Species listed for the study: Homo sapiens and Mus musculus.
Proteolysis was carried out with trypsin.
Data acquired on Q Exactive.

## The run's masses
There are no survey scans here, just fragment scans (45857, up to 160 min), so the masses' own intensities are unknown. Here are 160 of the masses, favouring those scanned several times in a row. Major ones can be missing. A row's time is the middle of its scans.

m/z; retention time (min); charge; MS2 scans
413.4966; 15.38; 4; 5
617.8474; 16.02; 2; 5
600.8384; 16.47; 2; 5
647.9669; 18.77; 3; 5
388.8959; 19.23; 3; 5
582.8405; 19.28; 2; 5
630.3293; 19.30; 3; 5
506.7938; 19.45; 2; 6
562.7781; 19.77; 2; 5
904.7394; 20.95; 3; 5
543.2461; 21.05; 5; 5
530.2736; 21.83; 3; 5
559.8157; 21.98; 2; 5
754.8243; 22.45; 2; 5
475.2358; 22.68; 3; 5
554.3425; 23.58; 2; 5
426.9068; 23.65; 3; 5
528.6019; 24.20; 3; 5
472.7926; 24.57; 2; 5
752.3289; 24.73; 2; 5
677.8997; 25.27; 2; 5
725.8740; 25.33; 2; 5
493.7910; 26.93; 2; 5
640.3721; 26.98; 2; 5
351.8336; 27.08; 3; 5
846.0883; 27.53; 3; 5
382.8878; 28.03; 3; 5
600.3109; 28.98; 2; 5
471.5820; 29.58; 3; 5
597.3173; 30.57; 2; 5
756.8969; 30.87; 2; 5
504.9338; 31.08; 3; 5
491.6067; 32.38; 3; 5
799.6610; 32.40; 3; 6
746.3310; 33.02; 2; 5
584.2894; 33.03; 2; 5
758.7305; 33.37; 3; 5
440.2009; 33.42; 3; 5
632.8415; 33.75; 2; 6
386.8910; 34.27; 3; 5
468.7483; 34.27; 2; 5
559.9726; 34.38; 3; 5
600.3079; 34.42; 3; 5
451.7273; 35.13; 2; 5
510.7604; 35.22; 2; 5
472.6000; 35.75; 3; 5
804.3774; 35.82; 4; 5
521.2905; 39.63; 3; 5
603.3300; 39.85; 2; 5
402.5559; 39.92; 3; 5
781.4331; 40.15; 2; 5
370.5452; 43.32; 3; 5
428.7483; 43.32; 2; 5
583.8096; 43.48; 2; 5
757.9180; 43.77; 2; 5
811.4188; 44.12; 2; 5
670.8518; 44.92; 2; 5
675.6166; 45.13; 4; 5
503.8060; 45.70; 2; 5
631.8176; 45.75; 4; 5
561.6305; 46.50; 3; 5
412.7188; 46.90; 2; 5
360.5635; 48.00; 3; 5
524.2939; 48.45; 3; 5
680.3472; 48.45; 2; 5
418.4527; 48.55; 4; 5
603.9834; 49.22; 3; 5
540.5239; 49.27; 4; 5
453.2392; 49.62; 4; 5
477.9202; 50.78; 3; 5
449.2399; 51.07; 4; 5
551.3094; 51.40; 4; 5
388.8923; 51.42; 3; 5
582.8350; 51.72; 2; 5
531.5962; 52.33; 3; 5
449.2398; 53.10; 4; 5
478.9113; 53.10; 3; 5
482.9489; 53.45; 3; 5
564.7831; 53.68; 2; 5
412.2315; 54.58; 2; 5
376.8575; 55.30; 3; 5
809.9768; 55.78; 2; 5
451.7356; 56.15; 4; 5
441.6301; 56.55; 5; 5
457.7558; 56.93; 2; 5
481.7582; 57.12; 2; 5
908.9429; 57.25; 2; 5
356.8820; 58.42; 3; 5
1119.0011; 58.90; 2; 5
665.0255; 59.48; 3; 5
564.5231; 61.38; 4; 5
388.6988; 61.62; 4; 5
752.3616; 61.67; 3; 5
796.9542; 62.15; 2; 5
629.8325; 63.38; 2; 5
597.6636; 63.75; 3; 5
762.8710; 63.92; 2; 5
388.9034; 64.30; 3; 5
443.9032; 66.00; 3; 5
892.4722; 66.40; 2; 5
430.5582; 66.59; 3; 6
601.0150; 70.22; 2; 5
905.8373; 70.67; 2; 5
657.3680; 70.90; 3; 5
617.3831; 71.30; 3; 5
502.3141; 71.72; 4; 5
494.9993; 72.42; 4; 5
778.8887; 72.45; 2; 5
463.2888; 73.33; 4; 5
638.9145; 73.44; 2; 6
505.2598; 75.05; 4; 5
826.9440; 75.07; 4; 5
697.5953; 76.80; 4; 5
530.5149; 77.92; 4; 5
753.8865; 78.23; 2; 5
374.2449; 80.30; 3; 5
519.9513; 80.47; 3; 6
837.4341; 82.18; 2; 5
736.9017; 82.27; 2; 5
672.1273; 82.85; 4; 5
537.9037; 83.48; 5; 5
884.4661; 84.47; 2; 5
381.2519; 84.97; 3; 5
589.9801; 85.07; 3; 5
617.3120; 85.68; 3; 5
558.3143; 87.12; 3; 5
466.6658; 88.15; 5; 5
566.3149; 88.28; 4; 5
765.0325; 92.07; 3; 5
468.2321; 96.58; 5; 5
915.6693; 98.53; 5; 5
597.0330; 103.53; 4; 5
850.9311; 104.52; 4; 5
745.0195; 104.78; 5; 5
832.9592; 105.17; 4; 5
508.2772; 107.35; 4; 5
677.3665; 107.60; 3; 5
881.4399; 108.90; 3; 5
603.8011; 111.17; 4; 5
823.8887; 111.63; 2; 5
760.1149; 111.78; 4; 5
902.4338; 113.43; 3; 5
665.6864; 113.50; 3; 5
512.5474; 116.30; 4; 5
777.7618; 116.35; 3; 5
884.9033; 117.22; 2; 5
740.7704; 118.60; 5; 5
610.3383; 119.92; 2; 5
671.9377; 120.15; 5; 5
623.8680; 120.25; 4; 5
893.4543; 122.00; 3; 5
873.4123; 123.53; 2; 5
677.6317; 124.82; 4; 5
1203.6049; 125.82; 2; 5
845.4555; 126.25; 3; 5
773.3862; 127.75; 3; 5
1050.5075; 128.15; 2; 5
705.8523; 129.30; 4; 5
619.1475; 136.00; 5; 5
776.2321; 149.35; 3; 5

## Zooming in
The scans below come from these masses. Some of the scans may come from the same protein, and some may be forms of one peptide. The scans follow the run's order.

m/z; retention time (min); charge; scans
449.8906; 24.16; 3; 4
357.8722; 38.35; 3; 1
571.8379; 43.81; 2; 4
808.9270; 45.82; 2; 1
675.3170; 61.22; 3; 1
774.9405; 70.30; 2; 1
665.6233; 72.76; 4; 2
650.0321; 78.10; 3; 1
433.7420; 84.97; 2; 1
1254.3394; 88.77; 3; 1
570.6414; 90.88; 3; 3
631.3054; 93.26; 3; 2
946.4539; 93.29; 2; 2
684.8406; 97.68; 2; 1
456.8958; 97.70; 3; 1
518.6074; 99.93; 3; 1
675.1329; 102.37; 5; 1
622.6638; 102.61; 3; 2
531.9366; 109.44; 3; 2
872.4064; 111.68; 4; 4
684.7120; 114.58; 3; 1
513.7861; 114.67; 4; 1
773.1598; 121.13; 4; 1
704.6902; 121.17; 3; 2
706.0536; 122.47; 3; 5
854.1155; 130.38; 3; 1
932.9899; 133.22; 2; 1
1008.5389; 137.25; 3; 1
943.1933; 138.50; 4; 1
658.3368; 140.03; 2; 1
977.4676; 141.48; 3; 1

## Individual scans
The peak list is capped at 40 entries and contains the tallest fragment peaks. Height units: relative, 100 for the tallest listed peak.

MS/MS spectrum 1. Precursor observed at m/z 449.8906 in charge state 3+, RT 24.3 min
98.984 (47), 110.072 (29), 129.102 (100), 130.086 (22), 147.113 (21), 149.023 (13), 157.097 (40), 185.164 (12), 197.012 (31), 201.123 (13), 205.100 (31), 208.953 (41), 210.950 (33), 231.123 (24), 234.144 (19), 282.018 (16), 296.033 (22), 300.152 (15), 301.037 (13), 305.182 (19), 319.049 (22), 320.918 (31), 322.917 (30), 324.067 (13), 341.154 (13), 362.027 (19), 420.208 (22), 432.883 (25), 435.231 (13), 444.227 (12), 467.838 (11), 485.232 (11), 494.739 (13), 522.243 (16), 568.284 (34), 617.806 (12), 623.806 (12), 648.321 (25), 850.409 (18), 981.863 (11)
Annotation: 110.072 H immonium; 129.102 y1-H2O; 130.086 y1-NH3; 147.113 y1; 205.100 a2; 234.144 y2; 300.152 b5++; 305.182 y3; 420.208 y4; 485.232 y9-H2O++; 522.243 b9++; 623.806 y11++; 648.321 y6; 850.409 y8
Candidates, best first:
- TMKHTTDLDASK [99%]
Protein: Creatine kinase U-type, mitochondrial (CKMT1A, P12532) (or a close relative)

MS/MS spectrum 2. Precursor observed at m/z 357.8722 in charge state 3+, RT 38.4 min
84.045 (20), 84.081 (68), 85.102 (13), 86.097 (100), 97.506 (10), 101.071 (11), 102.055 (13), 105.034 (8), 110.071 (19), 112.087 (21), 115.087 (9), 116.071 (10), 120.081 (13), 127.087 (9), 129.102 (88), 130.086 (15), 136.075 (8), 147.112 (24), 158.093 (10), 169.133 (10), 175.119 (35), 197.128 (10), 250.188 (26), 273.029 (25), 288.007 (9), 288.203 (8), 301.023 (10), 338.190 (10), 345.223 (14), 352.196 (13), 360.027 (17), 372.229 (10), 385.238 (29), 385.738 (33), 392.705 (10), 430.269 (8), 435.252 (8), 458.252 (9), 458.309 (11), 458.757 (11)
Annotation: 84.045 E-H2O immonium; 86.097 L/I immonium; 102.055 E immonium; 112.087 R-NH3 immonium; 158.093 y1-NH3; 175.119 y1; 288.203 y2; 345.223 y3; 352.196 prec-NH3+++; 372.229 y6++; 392.705 b7++; 458.252 y8++; 458.309 y4
Candidates, best first:
- RGDRELGIR [99%]
Protein: Armadillo repeat-containing protein 10 (ARMC10, Q8N2F6)

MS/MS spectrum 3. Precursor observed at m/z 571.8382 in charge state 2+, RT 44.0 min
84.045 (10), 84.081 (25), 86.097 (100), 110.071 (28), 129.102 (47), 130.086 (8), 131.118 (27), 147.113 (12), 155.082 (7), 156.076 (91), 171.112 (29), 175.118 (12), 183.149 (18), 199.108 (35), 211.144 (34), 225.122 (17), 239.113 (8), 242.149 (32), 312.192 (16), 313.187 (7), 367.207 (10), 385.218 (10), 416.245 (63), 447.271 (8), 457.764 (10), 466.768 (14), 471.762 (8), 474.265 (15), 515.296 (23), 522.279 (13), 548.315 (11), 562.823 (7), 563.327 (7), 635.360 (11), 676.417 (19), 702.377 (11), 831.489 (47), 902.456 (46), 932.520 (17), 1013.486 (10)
Annotation: 84.081 K-NH3 immonium; 86.097 L/I immonium; 110.071 H immonium; 156.076 y1; 171.112 int(PT-CO); 183.149 a2; 199.108 int(PT); 211.144 b2; 239.113 int(HT); 312.192 b3; 367.207 y3-H2O; 385.218 y3; 416.245 y7++; 447.271 int(PVIH); 457.764 y8-H2O++; 466.768 y8++; 515.296 y9++; 522.279 y4; 548.315 int(PVIHT); 563.327 prec-NH3++; 635.360 y5; 676.417 int(PVIHTK); 831.489 y7
Candidates, best first:
- IPTPVIHTKH [99%]
Protein: Creatine kinase U-type, mitochondrial (CKMT1A, P12532)

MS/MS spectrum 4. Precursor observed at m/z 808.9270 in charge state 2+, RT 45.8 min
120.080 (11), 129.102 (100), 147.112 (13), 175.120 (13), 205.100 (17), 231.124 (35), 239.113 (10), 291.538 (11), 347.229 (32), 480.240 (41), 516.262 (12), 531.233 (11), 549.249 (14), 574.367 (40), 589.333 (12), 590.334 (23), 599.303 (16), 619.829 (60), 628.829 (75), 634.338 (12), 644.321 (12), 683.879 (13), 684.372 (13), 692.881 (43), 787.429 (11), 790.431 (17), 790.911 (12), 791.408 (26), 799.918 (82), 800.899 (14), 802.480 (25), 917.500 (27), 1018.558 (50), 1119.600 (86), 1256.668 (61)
Compared with scan 1, the neutral mass is about 269.19 Da heavier. Moved by the same mass: that scan's y3 to 574.367 (y5 here), y6 to 917.500 (y8 here), y8 to 1119.600 (y10 here).
Annotation: 175.120 y1; 205.100 a2; 239.113 int(HT); 480.240 b4-H2O; 549.249 b10-NH3++; 574.367 y5; 599.303 b5; 619.829 y11-H2O++; 628.829 y11++; 683.879 y12-H2O++; 684.372 y12-NH3++; 692.881 y12++; 799.918 prec-H2O++; 802.480 y7; 917.500 y8; 1018.558 y9; 1119.600 y10; 1256.668 y11
Candidates, best first:
- TMKHTTDLDASKIR [99%]
Protein: Creatine kinase U-type, mitochondrial (CKMT1A, P12532) (or a close relative)

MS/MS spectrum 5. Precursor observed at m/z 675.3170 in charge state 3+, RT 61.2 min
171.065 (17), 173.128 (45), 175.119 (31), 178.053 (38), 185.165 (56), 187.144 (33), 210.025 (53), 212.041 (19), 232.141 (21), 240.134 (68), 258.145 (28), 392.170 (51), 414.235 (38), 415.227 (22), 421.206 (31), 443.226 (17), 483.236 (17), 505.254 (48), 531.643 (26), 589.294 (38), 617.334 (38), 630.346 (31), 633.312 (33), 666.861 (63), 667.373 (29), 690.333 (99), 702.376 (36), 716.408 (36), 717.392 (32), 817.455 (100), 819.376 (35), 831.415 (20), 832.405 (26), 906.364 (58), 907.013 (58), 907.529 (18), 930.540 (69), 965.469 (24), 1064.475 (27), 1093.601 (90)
Annotation: 175.119 y1; 232.141 y2; 392.170 y3; 443.226 b5-H2O; 505.254 y4; 589.294 b7; 633.312 y5; 690.333 y6; 702.376 b8; 819.376 y7; 831.415 b9; 1064.475 y10
Candidates, best first:
- SSKSAGALEEGTSEGQLC[Carbamidomethyl]GR [99%]
Protein: Armadillo repeat-containing protein 10 (ARMC10, Q8N2F6)
Probably co-isolated: EKYLTVQNTVR, charge 2, m/z 675.87; its peaks: 258.145 b2; 421.206 b3; 617.334 y5; 716.408 y6; 817.455 y7; 930.540 y8; 1093.601 y9

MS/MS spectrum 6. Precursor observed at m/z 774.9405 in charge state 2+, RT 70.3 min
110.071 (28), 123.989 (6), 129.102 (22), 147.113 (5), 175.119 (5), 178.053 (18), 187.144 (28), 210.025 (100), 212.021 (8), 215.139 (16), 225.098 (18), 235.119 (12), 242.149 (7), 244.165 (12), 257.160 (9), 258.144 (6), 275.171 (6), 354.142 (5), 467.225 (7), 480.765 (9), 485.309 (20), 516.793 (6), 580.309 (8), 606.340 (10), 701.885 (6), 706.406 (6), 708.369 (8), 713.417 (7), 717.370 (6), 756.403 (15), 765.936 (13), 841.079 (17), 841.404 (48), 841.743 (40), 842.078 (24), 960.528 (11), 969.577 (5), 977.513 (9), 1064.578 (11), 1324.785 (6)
Annotation: 110.071 H immonium; 129.102 y1-H2O; 147.113 y1; 225.098 b2; 257.160 y2-H2O; 258.144 y2-NH3; 275.171 y2; 354.142 b3; 467.225 b4; 485.309 y4; 580.309 b5; 701.885 b12++; 706.406 y12++; 708.369 b6; 713.417 y6; 765.936 prec-H2O++; 969.577 y8; 1064.578 b9; 1324.785 y11
Candidates, best first:
- HSELLQKVEPLQK [99%]
Protein: Small ribosomal subunit protein bS1m (MRPS28, Q9Y2Q9)

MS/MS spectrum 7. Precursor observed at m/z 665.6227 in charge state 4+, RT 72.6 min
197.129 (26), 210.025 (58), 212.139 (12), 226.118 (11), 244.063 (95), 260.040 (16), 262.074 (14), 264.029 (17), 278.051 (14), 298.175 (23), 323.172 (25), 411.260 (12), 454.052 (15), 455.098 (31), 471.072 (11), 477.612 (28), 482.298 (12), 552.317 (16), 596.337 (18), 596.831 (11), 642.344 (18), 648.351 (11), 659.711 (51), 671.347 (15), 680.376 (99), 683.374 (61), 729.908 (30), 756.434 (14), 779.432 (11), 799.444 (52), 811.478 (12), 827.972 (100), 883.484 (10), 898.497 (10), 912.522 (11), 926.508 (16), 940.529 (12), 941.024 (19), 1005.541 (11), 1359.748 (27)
Annotation: 197.129 int(PV); 226.118 int(PQ); 298.175 b3; 323.172 int(PPQ); 411.260 b4; 482.298 b5; 552.317 y16+++; 596.337 b7; 659.711 b20+++; 680.376 y13++; 683.374 b8; 729.908 y14++; 811.478 y8; 827.972 y16++; 883.484 y17-NH3++; 926.508 y9; 940.529 y18++; 941.024 y18++ 13C; 1005.541 b11; 1359.748 y13
Candidates, best first:
- SPLLAGGSPPQPVVPAHKDKSGAPPVR [99%]
Protein: Nucleoporin NUP35 (NUP35, Q8NFH5)

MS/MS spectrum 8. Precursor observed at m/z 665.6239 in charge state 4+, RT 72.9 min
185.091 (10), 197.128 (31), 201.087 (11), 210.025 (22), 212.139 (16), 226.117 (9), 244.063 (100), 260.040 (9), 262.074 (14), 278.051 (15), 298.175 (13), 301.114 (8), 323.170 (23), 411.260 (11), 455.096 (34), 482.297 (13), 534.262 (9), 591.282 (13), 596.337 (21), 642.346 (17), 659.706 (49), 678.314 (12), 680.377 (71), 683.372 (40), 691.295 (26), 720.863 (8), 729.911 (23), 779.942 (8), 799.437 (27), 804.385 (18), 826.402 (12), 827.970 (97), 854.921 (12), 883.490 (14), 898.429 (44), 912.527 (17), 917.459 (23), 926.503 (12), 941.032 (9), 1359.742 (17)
Same precursor as scan 7 and at about the same time. Recurring here: that scan's b7, b8, b20+++, y9, y13, y13++, y14++ and y16++.
Annotation: 185.091 b2; 197.128 int(PV); 226.117 int(PQ); 298.175 b3; 323.170 int(PPQ); 411.260 b4; 482.297 b5; 596.337 b7; 659.706 b20+++; 680.377 y13++; 683.372 b8; 729.911 y14++; 827.970 y16++; 883.490 y17-NH3++; 926.503 y9; 1359.742 y13
Candidates, best first:
- SPLLAGGSPPQPVVPAHKDKSGAPPVR [90%]
Protein: Nucleoporin NUP35 (NUP35, Q8NFH5)

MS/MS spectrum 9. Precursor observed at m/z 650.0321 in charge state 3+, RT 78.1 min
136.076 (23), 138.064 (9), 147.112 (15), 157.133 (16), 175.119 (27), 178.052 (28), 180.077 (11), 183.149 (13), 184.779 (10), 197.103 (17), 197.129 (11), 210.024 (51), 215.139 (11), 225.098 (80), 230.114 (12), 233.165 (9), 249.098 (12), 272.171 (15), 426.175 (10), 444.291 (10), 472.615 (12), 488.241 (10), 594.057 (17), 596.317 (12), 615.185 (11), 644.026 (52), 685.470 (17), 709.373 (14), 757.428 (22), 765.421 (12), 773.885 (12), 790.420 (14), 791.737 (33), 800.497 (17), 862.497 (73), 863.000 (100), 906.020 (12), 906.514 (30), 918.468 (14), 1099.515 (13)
Annotation: 175.119 y1; 197.103 a2; 225.098 b2; 444.291 y4; 644.026 prec-H2O+++; 685.470 y6; 757.428 y14++; 800.497 y7; 862.497 y16++; 863.000 y16++ 13C; 906.020 y17++
Candidates, best first:
- HSPLTQMGPAKDKLVIGR [90%]
Protein: Small ribosomal subunit protein bS1m (MRPS28, Q9Y2Q9)

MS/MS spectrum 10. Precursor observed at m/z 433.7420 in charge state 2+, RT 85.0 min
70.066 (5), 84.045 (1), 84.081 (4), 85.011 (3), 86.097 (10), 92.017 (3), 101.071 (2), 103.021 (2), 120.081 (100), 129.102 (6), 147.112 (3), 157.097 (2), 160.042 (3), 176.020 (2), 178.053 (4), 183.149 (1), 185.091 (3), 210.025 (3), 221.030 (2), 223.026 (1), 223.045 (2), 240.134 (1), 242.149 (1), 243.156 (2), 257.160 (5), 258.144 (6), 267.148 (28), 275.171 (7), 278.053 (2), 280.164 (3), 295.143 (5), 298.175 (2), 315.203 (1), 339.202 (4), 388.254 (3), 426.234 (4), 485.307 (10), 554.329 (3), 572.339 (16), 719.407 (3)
Annotation: 70.066 P immonium; 84.045 Q-NH3 immonium; 84.081 K-NH3 immonium; 86.097 L/I immonium; 101.071 Q immonium; 120.081 F immonium; 129.102 y1-H2O; 147.112 y1; 157.097 int(SP-CO); 185.091 int(SP); 242.149 int(LQ); 243.156 y4++; 257.160 y2-H2O; 258.144 y2-NH3; 267.148 a2; 275.171 y2; 280.164 int(SPL-H2O); 295.143 b2; 298.175 int(SPL); 339.202 int(PLQ); 388.254 y3; 426.234 int(SPLQ); 485.307 y4; 554.329 y5-H2O; 572.339 y5; 719.407 y6
Candidates, best first:
- FFSPLQK [99%]
Protein: 2,4-dienoyl-CoA reductase [(3E)-enoyl-CoA-producing], mitochondrial (DECR1, Q16698)

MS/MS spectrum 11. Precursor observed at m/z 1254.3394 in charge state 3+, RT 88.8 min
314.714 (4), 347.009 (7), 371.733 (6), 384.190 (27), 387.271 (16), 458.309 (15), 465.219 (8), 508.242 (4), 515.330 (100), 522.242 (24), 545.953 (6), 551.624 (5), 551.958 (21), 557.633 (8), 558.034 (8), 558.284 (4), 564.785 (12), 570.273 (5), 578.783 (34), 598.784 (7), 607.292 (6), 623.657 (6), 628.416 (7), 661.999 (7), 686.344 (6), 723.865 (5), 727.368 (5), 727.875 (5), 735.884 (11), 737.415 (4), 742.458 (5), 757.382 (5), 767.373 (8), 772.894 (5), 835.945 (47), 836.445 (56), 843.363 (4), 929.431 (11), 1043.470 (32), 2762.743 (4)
Annotation: 387.271 y3; 515.330 y4; 1043.470 b9
Candidates, best first:
- TYYVLC[Carbamidomethyl]GSVLSVWTKVEGVLASVSGTNVKM[Oxidation]QIVR at M+1 [25%]
Protein: Protein strawberry notch homolog 1 (Sbno1, Q689Z5, Mus musculus), if the peptide is right

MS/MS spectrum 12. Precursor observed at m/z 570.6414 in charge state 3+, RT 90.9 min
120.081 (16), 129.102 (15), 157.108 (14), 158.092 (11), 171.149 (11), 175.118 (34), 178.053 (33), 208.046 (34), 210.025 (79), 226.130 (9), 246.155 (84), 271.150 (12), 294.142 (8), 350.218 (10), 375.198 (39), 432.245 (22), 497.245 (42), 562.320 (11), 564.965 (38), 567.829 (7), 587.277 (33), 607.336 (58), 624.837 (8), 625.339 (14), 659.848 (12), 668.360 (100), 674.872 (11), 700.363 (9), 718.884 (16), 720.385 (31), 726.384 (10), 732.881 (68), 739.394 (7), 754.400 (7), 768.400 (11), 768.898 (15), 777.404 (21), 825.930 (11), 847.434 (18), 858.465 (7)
Annotation: 120.081 F immonium; 157.108 y1-H2O; 158.092 y1-NH3; 175.118 y1; 246.155 y2; 271.150 b2; 294.142 y5++; 375.198 y3; 432.245 b7++; 497.245 b4; 562.320 b9++; 564.965 prec-NH3+++; 587.277 y5; 607.336 y10++; 659.848 b11-NH3++; 668.360 b11++; 700.363 y6; 720.385 y12++; 732.881 b12++; 768.400 b13++; 768.898 y13-NH3++; 777.404 y13++; 847.434 y7
Candidates, best first:
- RNPEPLRFLPDEAR [99%]
Protein: NADH dehydrogenase [ubiquinone] 1 subunit C2 (NDUFC2, O95298) (or a close relative)

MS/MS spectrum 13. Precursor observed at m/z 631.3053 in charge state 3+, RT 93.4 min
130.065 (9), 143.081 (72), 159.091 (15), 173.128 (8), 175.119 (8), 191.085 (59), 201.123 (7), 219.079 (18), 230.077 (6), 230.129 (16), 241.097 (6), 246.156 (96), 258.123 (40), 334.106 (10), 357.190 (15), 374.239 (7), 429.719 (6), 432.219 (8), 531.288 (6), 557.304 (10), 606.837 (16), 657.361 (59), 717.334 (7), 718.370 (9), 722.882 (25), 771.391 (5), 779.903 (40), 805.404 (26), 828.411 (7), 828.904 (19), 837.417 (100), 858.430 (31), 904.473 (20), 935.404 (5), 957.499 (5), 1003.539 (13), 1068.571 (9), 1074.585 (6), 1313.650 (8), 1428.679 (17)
Annotation: 173.128 int(TV-CO); 175.119 y1; 191.085 a2; 201.123 int(TV); 219.079 b2; 230.077 int(DN); 246.156 y2; 334.106 b3; 429.719 y8++; 432.219 y4; 531.288 y5; 557.304 y10++; 606.837 y11++; 657.361 y12++; 722.882 y13++; 771.391 y14-NH3++; 779.903 y14++; 828.411 y15-H2O++; 828.904 y15-NH3++; 837.417 y15++; 858.430 y8; 935.404 b8; 957.499 y9
Candidates, best first:
- SMDNMTVRVPETVADAR [99%]
Protein: Adrenodoxin, mitochondrial (FDX1, P10109)

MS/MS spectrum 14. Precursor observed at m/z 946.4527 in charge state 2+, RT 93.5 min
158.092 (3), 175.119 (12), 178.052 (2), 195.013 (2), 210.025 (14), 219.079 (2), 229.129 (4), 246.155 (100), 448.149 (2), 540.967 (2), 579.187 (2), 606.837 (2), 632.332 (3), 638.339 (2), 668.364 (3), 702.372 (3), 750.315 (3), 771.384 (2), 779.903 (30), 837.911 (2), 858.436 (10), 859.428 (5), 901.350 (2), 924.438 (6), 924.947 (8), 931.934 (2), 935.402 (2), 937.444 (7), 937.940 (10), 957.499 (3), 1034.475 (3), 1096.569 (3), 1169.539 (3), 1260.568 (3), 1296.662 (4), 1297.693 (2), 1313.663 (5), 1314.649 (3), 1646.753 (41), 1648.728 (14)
The same neutral mass as scan 13, in a different charge state and at about the same time. Shared peaks include scan 13's b2, b8, y1, y2, y8, y9, y11++ and y14++.
Annotation: 158.092 y1-NH3; 175.119 y1; 219.079 b2; 229.129 y2-NH3; 246.155 y2; 448.149 b4; 579.187 b5; 606.837 y11++; 632.332 y6; 771.384 y14-NH3++; 779.903 y14++; 858.436 y8; 935.402 b8; 937.444 prec-H2O++; 937.940 prec-NH3++; 957.499 y9; 1034.475 b9; 1096.569 y10-NH3; 1260.568 b11; 1646.753 b15
Candidates, best first:
- SMDNMTVRVPETVADAR [99%]
Protein: Adrenodoxin, mitochondrial (FDX1, P10109)

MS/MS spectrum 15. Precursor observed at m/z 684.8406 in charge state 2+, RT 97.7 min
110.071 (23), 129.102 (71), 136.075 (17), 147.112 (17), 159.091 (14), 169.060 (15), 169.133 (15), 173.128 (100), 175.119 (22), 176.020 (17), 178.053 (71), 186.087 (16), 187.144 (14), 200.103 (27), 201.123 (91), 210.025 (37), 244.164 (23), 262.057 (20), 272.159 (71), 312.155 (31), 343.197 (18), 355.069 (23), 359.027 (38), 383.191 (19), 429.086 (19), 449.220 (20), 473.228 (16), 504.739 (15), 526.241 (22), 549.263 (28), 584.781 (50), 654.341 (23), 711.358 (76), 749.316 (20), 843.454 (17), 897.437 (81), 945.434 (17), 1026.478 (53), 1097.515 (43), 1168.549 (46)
Annotation: 136.075 Y immonium; 159.091 W immonium; 173.128 a2; 175.119 y1; 201.123 b2; 244.164 a3; 272.159 b3; 343.197 b4; 449.220 y7++; 504.739 y8-H2O++; 526.241 y4; 549.263 y9++; 584.781 y10++; 654.341 y5; 711.358 y6; 897.437 y7; 1026.478 y8; 1097.515 y9; 1168.549 y10
Candidates, best first:
- SLAAEWGKYGMR [99%]
Protein: 2,4-dienoyl-CoA reductase [(3E)-enoyl-CoA-producing], mitochondrial (DECR1, Q16698)

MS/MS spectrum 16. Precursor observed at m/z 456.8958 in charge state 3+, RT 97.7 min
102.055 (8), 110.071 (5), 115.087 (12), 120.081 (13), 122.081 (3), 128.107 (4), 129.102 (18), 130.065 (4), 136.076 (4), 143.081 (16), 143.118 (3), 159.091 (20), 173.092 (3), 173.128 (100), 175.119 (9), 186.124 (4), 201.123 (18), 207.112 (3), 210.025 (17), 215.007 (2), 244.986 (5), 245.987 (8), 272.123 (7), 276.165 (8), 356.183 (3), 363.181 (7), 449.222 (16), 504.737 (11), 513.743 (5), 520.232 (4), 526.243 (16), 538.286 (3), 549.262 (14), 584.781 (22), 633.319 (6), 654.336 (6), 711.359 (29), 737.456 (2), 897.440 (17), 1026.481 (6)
Same neutral mass as scan 15, in a different charge state and at about the same time. Recurring here: scan 15's y4, y5, y6, y7, y7++, y8, y9++ and y10++.
Annotation: 102.055 E immonium; 115.087 int(AA-CO); 136.076 Y immonium; 143.081 int(AA); 159.091 W immonium; 173.128 a2; 175.119 y1; 186.124 int(GK); 201.123 b2; 272.123 int(AAE); 356.183 y6++; 363.181 y3; 449.222 y7++; 504.737 y8-H2O++; 513.743 y8++; 526.243 y4; 549.262 y9++; 584.781 y10++; 654.336 y5; 711.359 y6; 897.440 y7; 1026.481 y8
Candidates, best first:
- SLAAEWGKYGMR [99%]
Protein: 2,4-dienoyl-CoA reductase [(3E)-enoyl-CoA-producing], mitochondrial (DECR1, Q16698)

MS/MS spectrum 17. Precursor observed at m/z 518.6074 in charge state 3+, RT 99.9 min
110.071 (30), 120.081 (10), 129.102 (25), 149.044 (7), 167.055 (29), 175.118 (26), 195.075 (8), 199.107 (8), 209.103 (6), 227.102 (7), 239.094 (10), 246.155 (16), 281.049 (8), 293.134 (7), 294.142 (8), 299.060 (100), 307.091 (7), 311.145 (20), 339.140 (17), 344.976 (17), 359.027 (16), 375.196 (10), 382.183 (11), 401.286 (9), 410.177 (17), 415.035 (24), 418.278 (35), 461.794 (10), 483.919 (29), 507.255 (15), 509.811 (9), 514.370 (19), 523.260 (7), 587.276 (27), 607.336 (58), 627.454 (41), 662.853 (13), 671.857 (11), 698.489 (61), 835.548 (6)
Against scan 12, this peptide measures about 156.10 Da lighter. Recurring here: scan 12's y1, y2, y3, y5, y5++ and y10++.
Annotation: 120.081 F immonium; 175.118 y1; 195.075 b2-NH3; 246.155 y2; 294.142 y5++; 375.196 y3; 587.276 y5; 607.336 y10++; 662.853 y11-H2O++; 671.857 y11++
Candidates, best first:
- NPEPLRFLPDEAR [99%]
Protein: NADH dehydrogenase [ubiquinone] 1 subunit C2 (NDUFC2, O95298) (or a close relative)

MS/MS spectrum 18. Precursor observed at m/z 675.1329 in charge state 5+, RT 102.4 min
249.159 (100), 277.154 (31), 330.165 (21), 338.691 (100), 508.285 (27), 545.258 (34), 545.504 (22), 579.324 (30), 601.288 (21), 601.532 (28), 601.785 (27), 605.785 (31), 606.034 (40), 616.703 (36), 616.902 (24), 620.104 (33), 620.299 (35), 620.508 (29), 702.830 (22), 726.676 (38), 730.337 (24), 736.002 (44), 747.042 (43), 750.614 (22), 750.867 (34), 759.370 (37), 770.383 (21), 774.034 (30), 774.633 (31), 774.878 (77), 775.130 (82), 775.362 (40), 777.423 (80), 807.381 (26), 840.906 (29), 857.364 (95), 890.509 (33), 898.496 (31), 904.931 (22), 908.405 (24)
Annotation: 249.159 a2; 277.154 b2; 338.691 y6++; 508.285 y4; 579.324 y5; 730.337 y13-NH3++; 747.042 y19+++; 777.423 y7; 890.509 y8
Candidates, best first:
- LYPPSAEYPDLRKHNNC[Carbamidomethyl]MASHLTPAVYAR [90%]
Protein: Creatine kinase U-type, mitochondrial (CKMT1A, P12532) (or a close relative)

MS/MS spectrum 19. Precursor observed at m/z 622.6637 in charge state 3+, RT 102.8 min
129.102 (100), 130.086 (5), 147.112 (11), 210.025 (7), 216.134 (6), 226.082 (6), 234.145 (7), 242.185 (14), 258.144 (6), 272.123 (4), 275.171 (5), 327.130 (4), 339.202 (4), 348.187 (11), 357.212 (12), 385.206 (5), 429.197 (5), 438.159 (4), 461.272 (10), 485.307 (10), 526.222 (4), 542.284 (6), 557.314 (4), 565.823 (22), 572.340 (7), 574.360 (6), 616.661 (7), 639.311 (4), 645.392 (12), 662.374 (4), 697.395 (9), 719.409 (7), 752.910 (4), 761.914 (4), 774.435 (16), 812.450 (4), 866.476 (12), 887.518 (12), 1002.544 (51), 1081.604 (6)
Relative to scan 10, the neutral mass is about 999.50 Da heavier. Shared peaks include scan 10's y1, y2, y4, y5 and y6.
Annotation: 129.102 y1-H2O; 130.086 y1-NH3; 147.112 y1; 226.082 b2-NH3; 258.144 y2-NH3; 275.171 y2; 327.130 b3-NH3; 339.202 int(PLQ); 485.307 y4; 526.222 b5-H2O; 572.340 y5; 616.661 prec-H2O+++; 639.311 b6-H2O; 697.395 y12++; 719.409 y6; 752.910 y13-H2O++; 761.914 y13++; 866.476 y7; 1081.604 y9
Candidates, best first:
- QNTEALQSKFFSPLQK [99%]
Protein: 2,4-dienoyl-CoA reductase [(3E)-enoyl-CoA-producing], mitochondrial (DECR1, Q16698)

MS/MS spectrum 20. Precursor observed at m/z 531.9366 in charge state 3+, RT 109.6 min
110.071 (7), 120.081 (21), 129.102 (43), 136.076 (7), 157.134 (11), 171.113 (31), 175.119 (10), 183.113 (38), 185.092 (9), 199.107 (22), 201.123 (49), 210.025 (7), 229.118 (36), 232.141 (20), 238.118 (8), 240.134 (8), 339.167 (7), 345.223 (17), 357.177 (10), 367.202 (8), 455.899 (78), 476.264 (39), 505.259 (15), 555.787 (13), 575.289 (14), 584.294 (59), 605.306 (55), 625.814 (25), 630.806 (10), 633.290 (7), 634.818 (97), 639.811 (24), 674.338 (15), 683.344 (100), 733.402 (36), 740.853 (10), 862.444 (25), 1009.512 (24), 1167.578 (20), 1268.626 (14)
Annotation: 120.081 F immonium; 171.113 int(IG); 175.119 y1; 199.107 int(PT); 201.123 a2; 229.118 b2; 232.141 y2; 345.223 y3; 357.177 int(PTGT); 367.202 y6++; 455.899 y12+++; 476.264 y4; 505.259 y8++; 555.787 y9++; 575.289 y10-H2O++; 584.294 y10++; 605.306 y5; 625.814 y11-H2O++; 633.290 int(PTGTFE); 634.818 y11++; 674.338 y12-H2O++; 683.344 y12++; 733.402 y6; 740.853 y13++; 862.444 y7; 1009.512 y8; 1167.578 y10; 1268.626 y11
Candidates, best first:
- LDPTGTFEKEMIGR [99%]
Protein: 2,4-dienoyl-CoA reductase [(3E)-enoyl-CoA-producing], mitochondrial (DECR1, Q16698)

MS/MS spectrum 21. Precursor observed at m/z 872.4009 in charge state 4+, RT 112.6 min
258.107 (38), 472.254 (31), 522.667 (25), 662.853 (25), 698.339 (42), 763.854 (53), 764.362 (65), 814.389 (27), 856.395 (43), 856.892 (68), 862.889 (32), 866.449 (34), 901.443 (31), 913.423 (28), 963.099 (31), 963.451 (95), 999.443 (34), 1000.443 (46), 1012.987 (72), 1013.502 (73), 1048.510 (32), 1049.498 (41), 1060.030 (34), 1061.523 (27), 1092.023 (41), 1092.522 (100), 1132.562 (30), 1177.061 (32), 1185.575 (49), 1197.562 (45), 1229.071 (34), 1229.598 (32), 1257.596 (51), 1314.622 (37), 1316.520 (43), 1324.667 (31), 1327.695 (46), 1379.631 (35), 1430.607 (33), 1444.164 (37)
Annotation: 472.254 b5; 856.892 y14++; 913.423 y15++; 963.099 y25+++; 1013.502 y17++; 1092.522 y19++; 1177.061 y20-NH3++; 1185.575 y20++; 1229.071 y21++; 1257.596 y22++; 1379.631 y24++; 1444.164 y25++
Candidates, best first:
- AMLGVQEEDGSWSAVTLSNDHNAQDERELER [90%]
Protein: [Pyruvate dehydrogenase [acetyl-transferring]]-phosphatase 1, mitochondrial (Pdp1, Q05BF9, Mus musculus)

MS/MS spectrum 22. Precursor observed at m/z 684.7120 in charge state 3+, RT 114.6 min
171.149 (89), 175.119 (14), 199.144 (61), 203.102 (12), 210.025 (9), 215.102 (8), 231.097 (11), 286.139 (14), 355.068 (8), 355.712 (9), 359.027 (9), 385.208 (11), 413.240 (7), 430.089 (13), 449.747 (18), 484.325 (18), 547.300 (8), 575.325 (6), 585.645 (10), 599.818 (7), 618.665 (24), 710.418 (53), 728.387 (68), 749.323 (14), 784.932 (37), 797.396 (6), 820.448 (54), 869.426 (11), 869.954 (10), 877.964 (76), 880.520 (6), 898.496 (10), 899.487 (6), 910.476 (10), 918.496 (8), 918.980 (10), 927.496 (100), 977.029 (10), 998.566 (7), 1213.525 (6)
Annotation: 171.149 a2; 175.119 y1; 199.144 b2; 215.102 int(VD); 286.139 int(VDA); 385.208 int(VVDA); 413.240 b4; 449.747 y7++; 585.645 y16+++; 599.818 y10++; 618.665 y17+++; 728.387 y13++; 784.932 y14++; 820.448 y15++; 877.964 y16++; 898.496 y7; 918.496 y17-H2O++; 918.980 y17-NH3++; 927.496 y17++; 977.029 y18++
Candidates, best first:
- VVVDALSGLKGDLAGRYYR [99%]
Protein: Creatine kinase U-type, mitochondrial (CKMT1A, P12532) (or a close relative)

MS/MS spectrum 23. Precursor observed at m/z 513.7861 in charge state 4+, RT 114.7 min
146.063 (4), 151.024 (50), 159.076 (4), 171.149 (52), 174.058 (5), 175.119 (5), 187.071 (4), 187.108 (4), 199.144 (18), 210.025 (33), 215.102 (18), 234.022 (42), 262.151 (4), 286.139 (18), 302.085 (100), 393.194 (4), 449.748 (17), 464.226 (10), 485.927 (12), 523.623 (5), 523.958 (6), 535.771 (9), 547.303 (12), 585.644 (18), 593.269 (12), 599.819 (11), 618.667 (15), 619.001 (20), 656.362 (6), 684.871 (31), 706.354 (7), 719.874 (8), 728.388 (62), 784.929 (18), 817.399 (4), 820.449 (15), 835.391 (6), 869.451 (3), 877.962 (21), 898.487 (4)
Same neutral mass as scan 22, in a different charge state and at about the same time. The peaks in common include scan 22's y7++, y10++, y13++, y14++, y15++, y16++, y16+++ and y17+++.
Annotation: 159.076 int(DA-CO); 171.149 a2; 175.119 y1; 187.071 int(DA); 187.108 int(VD-CO); 199.144 b2; 215.102 int(VD); 286.139 int(VDA); 449.748 y7++; 485.927 y13+++; 523.623 y14+++; 523.958 y14+++ 13C; 535.771 y9++; 547.303 y15+++; 585.644 y16+++; 599.819 y10++; 618.667 y17+++; 619.001 y17+++ 13C; 656.362 y11++; 684.871 y12++; 719.874 y13-NH3++; 728.388 y13++; 784.929 y14++; 820.449 y15++; 869.451 y16-NH3++; 877.962 y16++; 898.487 y7
Candidates, best first:
- VVVDALSGLKGDLAGRYYR [99%]
Protein: Creatine kinase U-type, mitochondrial (CKMT1A, P12532) (or a close relative)

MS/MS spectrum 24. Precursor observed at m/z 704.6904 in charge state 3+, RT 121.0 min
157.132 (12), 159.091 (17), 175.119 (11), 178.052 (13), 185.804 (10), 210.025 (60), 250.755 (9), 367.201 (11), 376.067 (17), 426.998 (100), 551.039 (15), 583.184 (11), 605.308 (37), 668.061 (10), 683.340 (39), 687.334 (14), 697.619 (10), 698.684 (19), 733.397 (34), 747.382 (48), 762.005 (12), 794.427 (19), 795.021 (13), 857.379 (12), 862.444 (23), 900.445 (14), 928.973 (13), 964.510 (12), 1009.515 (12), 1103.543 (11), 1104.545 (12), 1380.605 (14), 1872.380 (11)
Compared with scan 20, the neutral mass is about 518.26 Da heavier. Shared peaks include scan 20's y1, y5, y6, y6++, y7, y8 and y12++. Shifted by that mass: scan 20's b2 to 747.382 (b7 here).
Annotation: 175.119 y1; 367.201 y6++; 605.308 y5; 683.340 y12++; 698.684 prec-H2O+++; 733.397 y6; 747.382 b7; 862.444 y7; 1009.515 y8; 1103.543 b11; 1104.545 b11 13C
Candidates, best first:
- GAFSRLDPTGTFEKEMIGR [90%]
Protein: 2,4-dienoyl-CoA reductase [(3E)-enoyl-CoA-producing], mitochondrial (DECR1, Q16698)

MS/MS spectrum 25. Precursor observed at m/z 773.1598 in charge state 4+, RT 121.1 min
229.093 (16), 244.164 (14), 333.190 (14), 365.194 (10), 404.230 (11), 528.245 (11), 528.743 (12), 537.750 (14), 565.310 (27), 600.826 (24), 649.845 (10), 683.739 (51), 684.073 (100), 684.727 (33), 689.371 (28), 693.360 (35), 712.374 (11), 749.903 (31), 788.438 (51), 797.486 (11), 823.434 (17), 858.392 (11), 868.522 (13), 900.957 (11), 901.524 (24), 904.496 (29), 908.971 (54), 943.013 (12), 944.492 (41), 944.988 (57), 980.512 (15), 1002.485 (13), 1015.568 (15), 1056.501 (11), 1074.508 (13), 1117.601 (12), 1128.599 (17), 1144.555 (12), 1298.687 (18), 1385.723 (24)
Annotation: 229.093 int(NN); 333.190 y2; 365.194 b4; 404.230 y3; 565.310 b11++; 600.826 b12++; 649.845 y11++; 689.371 b7; 693.360 y12++; 749.903 y13++; 788.438 b8; 823.434 y14++; 901.524 b9; 908.971 y16++; 944.492 y17++; 944.988 y17++ 13C; 1015.568 b10; 1298.687 y11; 1385.723 y12
Candidates, best first:
- VAGHPNIVINNAAGNFISPTERLSPNAWK at M+2 [99%]
Protein: 2,4-dienoyl-CoA reductase [(3E)-enoyl-CoA-producing], mitochondrial (DECR1, Q16698)

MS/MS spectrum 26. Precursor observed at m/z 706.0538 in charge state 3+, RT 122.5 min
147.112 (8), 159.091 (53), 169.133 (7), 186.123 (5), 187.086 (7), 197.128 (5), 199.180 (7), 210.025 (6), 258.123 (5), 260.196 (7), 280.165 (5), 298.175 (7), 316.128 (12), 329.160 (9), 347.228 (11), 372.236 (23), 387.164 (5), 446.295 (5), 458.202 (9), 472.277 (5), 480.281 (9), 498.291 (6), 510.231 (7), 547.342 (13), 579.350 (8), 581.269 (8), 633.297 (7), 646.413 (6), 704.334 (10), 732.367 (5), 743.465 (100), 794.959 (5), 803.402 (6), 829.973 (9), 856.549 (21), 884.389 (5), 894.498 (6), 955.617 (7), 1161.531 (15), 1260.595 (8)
Annotation: 147.112 y1; 159.091 W immonium; 169.133 int(PV-CO); 186.123 int(GK); 197.128 int(PV); 258.123 int(AW); 280.165 int(PVT-H2O); 298.175 int(PVT); 316.128 int(WE); 329.160 b3; 347.228 y3; 372.236 y7++; 387.164 int(AWE); 446.295 y4; 458.202 b4; 498.291 int(PVTVT); 547.342 y5; 581.269 b11++; 646.413 y6; 743.465 y7; 829.973 y16++; 856.549 y8; 894.498 y17++; 955.617 y9; 1161.531 b11; 1260.595 b12
Candidates, best first:
- AAWEAGKFGNEVIPVTVTVK [99%]
Protein: Acetyl-CoA acetyltransferase, mitochondrial (ACAT1, P24752)

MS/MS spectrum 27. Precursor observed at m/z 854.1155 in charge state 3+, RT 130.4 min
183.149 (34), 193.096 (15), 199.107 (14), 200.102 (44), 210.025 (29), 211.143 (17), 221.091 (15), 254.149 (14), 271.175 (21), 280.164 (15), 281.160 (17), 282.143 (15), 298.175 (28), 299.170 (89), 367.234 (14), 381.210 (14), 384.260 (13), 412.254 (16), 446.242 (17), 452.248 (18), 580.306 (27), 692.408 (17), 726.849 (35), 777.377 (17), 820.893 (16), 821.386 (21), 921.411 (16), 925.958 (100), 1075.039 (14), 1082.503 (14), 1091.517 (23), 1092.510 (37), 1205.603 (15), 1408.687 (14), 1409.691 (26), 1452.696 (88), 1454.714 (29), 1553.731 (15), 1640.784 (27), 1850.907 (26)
Annotation: 183.149 int(LP-CO); 199.107 int(TP); 200.102 b2; 211.143 int(LP); 271.175 a3; 280.164 int(PIS-H2O); 281.160 b3-H2O; 282.143 b3-NH3; 298.175 int(PIS); 299.170 b3; 384.260 a4; 412.254 b4; 452.248 b5-NH3; 580.306 b7-NH3; 692.408 b8-H2O; 726.849 y14++; 777.377 y15++; 820.893 y16++; 925.958 y18++; 1075.039 y22++; 1452.696 y14; 1553.731 y15; 1640.784 y16; 1850.907 y18
Candidates, best first:
- QAVLGAGLPISTPCTTINKVCASGMK [90%]
Protein: Acetyl-CoA acetyltransferase, mitochondrial (ACAT1, P24752)

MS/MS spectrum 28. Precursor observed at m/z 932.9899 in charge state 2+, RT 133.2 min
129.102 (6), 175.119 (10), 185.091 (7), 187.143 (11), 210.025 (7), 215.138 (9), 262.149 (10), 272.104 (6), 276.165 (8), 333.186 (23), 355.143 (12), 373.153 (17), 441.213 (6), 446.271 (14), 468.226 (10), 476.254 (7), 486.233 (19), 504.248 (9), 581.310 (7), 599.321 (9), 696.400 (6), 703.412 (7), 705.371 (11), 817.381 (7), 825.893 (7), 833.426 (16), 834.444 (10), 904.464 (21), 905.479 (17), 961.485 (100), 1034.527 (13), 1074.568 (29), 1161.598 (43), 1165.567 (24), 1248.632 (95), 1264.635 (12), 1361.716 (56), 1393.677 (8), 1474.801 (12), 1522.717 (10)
Annotation: 175.119 y1; 187.143 int(TL-CO); 215.138 int(TL); 262.149 y2; 272.104 b3-H2O; 333.186 y3; 373.153 b4-H2O; 446.271 y4; 476.254 a5; 486.233 b5-H2O; 504.248 b5; 581.310 y11++; 599.321 b6-H2O; 705.371 y6; 833.426 y7; 1074.568 y10; 1161.598 y11; 1248.632 y12; 1361.716 y13; 1474.801 y14
Candidates, best first:
- GMTTLLSSLGAQC[Carbamidomethyl]VIASR [90%]
Protein: 2,4-dienoyl-CoA reductase [(3E)-enoyl-CoA-producing], mitochondrial (DECR1, Q16698)

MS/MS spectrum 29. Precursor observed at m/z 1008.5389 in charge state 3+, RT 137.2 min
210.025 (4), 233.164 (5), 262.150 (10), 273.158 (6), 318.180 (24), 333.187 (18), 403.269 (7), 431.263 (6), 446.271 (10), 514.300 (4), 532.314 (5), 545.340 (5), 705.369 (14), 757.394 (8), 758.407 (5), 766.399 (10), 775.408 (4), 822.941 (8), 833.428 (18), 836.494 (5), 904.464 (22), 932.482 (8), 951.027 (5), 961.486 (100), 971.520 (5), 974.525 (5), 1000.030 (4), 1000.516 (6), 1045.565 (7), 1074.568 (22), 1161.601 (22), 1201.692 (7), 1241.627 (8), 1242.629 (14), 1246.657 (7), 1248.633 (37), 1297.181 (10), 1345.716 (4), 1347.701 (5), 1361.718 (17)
Relative to scan 28, the neutral mass is about 1158.63 Da heavier. The peaks in common include scan 28's y3, y4, y6, y7, y10, y11, y12 and y13.
Annotation: 262.150 y2; 318.180 b3; 333.187 y3; 403.269 a4; 431.263 b4; 446.271 y4; 514.300 b5-H2O; 532.314 b5; 545.340 y5; 705.369 y6; 766.399 b17-H2O++; 775.408 b17++; 822.941 b18-H2O++; 833.428 y7; 904.464 y8; 961.486 y9; 974.525 b11; 1074.568 y10; 1161.601 y11; 1246.657 y26++; 1248.633 y12; 1297.181 y27++; 1347.701 b15; 1361.718 y13
Candidates, best first:
- VAFITGGGTGLGKGMTTLLSSLGAQC[Carbamidomethyl]VIASR [99%]
Protein: 2,4-dienoyl-CoA reductase [(3E)-enoyl-CoA-producing], mitochondrial (DECR1, Q16698)

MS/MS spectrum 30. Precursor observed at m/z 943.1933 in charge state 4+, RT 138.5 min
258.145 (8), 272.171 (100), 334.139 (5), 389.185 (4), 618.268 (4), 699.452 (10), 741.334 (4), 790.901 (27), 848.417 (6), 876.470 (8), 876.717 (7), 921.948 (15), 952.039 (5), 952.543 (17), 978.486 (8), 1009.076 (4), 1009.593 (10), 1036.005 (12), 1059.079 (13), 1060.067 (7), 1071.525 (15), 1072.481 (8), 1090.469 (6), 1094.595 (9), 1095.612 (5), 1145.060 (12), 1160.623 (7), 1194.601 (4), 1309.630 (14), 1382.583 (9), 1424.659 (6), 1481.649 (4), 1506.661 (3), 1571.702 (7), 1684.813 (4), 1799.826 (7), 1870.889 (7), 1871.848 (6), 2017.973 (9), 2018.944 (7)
Annotation: 258.145 b3; 272.171 y2; 334.139 int(FAD); 389.185 b4; 790.901 y13++; 848.417 y14++; 921.948 y15++; 978.486 y16++; 1036.005 y17++; 1071.525 y18++; 1090.469 b11; 1145.060 y19++; 1194.601 y20++; 1382.583 b13; 1481.649 b14
Candidates, best first:
- TVGMVAGDEETYEVFADLFDPVIQERHNGYDPR [90%]
Protein: Creatine kinase U-type, mitochondrial (CKMT1A, P12532)

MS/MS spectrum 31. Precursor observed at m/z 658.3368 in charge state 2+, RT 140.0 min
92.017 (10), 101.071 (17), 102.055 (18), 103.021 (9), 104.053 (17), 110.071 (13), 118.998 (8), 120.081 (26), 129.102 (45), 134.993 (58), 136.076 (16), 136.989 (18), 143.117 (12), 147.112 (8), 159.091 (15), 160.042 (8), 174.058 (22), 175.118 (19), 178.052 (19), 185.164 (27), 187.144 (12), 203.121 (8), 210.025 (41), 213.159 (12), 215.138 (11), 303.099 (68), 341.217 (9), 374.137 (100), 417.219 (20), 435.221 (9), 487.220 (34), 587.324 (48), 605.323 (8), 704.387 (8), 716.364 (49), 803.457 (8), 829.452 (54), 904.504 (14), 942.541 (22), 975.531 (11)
Annotation: 101.071 Q immonium; 102.055 E immonium; 104.053 M immonium; 174.058 b1; 175.118 y1; 303.099 b2; 374.137 b3; 417.219 y3; 487.220 b4; 587.324 y5; 716.364 y6; 829.452 y7; 942.541 y8
Candidates, best first:
- [Acetyl]-MEALLEGIQNR [99%]
Protein: Centrosomal protein of 63 kDa (CEP63, Q96MT8)

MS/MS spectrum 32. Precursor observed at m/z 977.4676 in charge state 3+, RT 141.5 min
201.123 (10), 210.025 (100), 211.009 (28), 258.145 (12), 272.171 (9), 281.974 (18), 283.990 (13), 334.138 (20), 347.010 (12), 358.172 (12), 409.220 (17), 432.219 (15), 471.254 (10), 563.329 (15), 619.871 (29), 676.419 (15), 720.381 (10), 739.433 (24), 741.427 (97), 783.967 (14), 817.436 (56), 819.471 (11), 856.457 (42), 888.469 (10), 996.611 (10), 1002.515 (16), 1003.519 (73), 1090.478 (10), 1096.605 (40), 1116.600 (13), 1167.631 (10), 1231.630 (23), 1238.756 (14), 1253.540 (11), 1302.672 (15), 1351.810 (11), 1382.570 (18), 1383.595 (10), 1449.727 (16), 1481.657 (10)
Against scan 30, this peptide measures about 839.36 Da lighter. Recurring here: that scan's b3, b11, b13 and b14.
Annotation: 201.123 b2; 258.145 b3; 334.138 int(FAD); 432.219 y3; 741.427 y6; 856.457 y7; 1003.519 y8; 1090.478 b11; 1116.600 y9; 1231.630 y10; 1253.540 b12; 1302.672 y11; 1382.570 b13; 1449.727 y12; 1481.657 b14
Candidates, best first:
- TVGMVAGDEETYEVFADLFDPVIQER [99%]
Protein: Creatine kinase U-type, mitochondrial (CKMT1A, P12532)

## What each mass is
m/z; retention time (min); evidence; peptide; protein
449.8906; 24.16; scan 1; TMKHTTDLDASK; CKMT1A (or a close relative)
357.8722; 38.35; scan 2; RGDRELGIR; ARMC10
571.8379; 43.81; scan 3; IPTPVIHTKH; CKMT1A
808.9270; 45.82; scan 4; TMKHTTDLDASKIR; CKMT1A (or a close relative)
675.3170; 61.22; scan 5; SSKSAGALEEGTSEGQLC[Carbamidomethyl]GR; ARMC10
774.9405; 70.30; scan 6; HSELLQKVEPLQK; MRPS28
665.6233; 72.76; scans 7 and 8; SPLLAGGSPPQPVVPAHKDKSGAPPVR; NUP35
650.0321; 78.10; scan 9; HSPLTQMGPAKDKLVIGR; MRPS28
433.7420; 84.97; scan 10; FFSPLQK; DECR1
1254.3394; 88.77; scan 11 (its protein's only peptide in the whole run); TYYVLC[Carbamidomethyl]GSVLSVWTKVEGVLASVSGTNVKM[Oxidation]QIVR at M+1 (only a guess); Sbno1, if the peptide is right (rests on one peptide)
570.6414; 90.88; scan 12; RNPEPLRFLPDEAR; NDUFC2 (or a close relative)
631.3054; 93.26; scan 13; SMDNMTVRVPETVADAR; FDX1
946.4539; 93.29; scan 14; SMDNMTVRVPETVADAR; FDX1
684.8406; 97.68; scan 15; SLAAEWGKYGMR; DECR1
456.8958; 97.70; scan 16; SLAAEWGKYGMR; DECR1
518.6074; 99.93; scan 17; NPEPLRFLPDEAR; NDUFC2 (or a close relative)
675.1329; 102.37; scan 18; LYPPSAEYPDLRKHNNC[Carbamidomethyl]MASHLTPAVYAR; CKMT1A (or a close relative)
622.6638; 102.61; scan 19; QNTEALQSKFFSPLQK; DECR1
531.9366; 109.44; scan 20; LDPTGTFEKEMIGR; DECR1
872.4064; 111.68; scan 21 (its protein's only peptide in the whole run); AMLGVQEEDGSWSAVTLSNDHNAQDERELER; Pdp1 (rests on one peptide)
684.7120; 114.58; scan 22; VVVDALSGLKGDLAGRYYR; CKMT1A (or a close relative)
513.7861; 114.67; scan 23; VVVDALSGLKGDLAGRYYR; CKMT1A (or a close relative)
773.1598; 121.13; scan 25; VAGHPNIVINNAAGNFISPTERLSPNAWK at M+2; DECR1
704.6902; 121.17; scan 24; GAFSRLDPTGTFEKEMIGR; DECR1
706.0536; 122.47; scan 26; AAWEAGKFGNEVIPVTVTVK; ACAT1
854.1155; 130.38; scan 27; QAVLGAGLPISTPCTTINKVCASGMK; ACAT1
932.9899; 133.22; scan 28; GMTTLLSSLGAQC[Carbamidomethyl]VIASR; DECR1
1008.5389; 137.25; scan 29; VAFITGGGTGLGKGMTTLLSSLGAQC[Carbamidomethyl]VIASR; DECR1
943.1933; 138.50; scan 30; TVGMVAGDEETYEVFADLFDPVIQERHNGYDPR; CKMT1A
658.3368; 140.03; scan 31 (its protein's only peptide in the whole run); [Acetyl]-MEALLEGIQNR; CEP63 (rests on one peptide)
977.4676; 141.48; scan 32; TVGMVAGDEETYEVFADLFDPVIQER; CKMT1A

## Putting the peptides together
- Scans 1, 3, 4, 18, 22, 23, 30 and 32: 7 peptides of Creatine kinase U-type, mitochondrial (CKMT1A, P12532). These scans cover residues 46-74, 104-150, 190-208 and 408-417 of its 417 residues. 4 of the peptides could also come from a close relative.
- Scans 2 and 5: 2 peptides of Armadillo repeat-containing protein 10 (ARMC10, Q8N2F6). These scans cover residues 33-61 of its 343 residues.
- Scans 6 and 9: 2 peptides of Small ribosomal subunit protein bS1m (MRPS28, Q9Y2Q9). These scans cover residues 59-71 and 86-103 of its 187 residues.
- Scans 10, 15, 16, 19, 20, 24, 25, 28 and 29: 8 peptides of 2,4-dienoyl-CoA reductase [(3E)-enoyl-CoA-producing], mitochondrial (DECR1, Q16698). These scans cover residues 34-49, 61-91, 134-162, 223-234 and 247-265 of its 335 residues.
- Scans 12 and 17: 2 peptides of NADH dehydrogenase [ubiquinone] 1 subunit C2 (NDUFC2, O95298). These scans cover residues 5-18 of its 119 residues. Each could also come from a close relative.
- Scans 26 and 27: 2 peptides of Acetyl-CoA acetyltransferase, mitochondrial (ACAT1, P24752). These scans cover residues 106-131 and 224-243 of its 427 residues.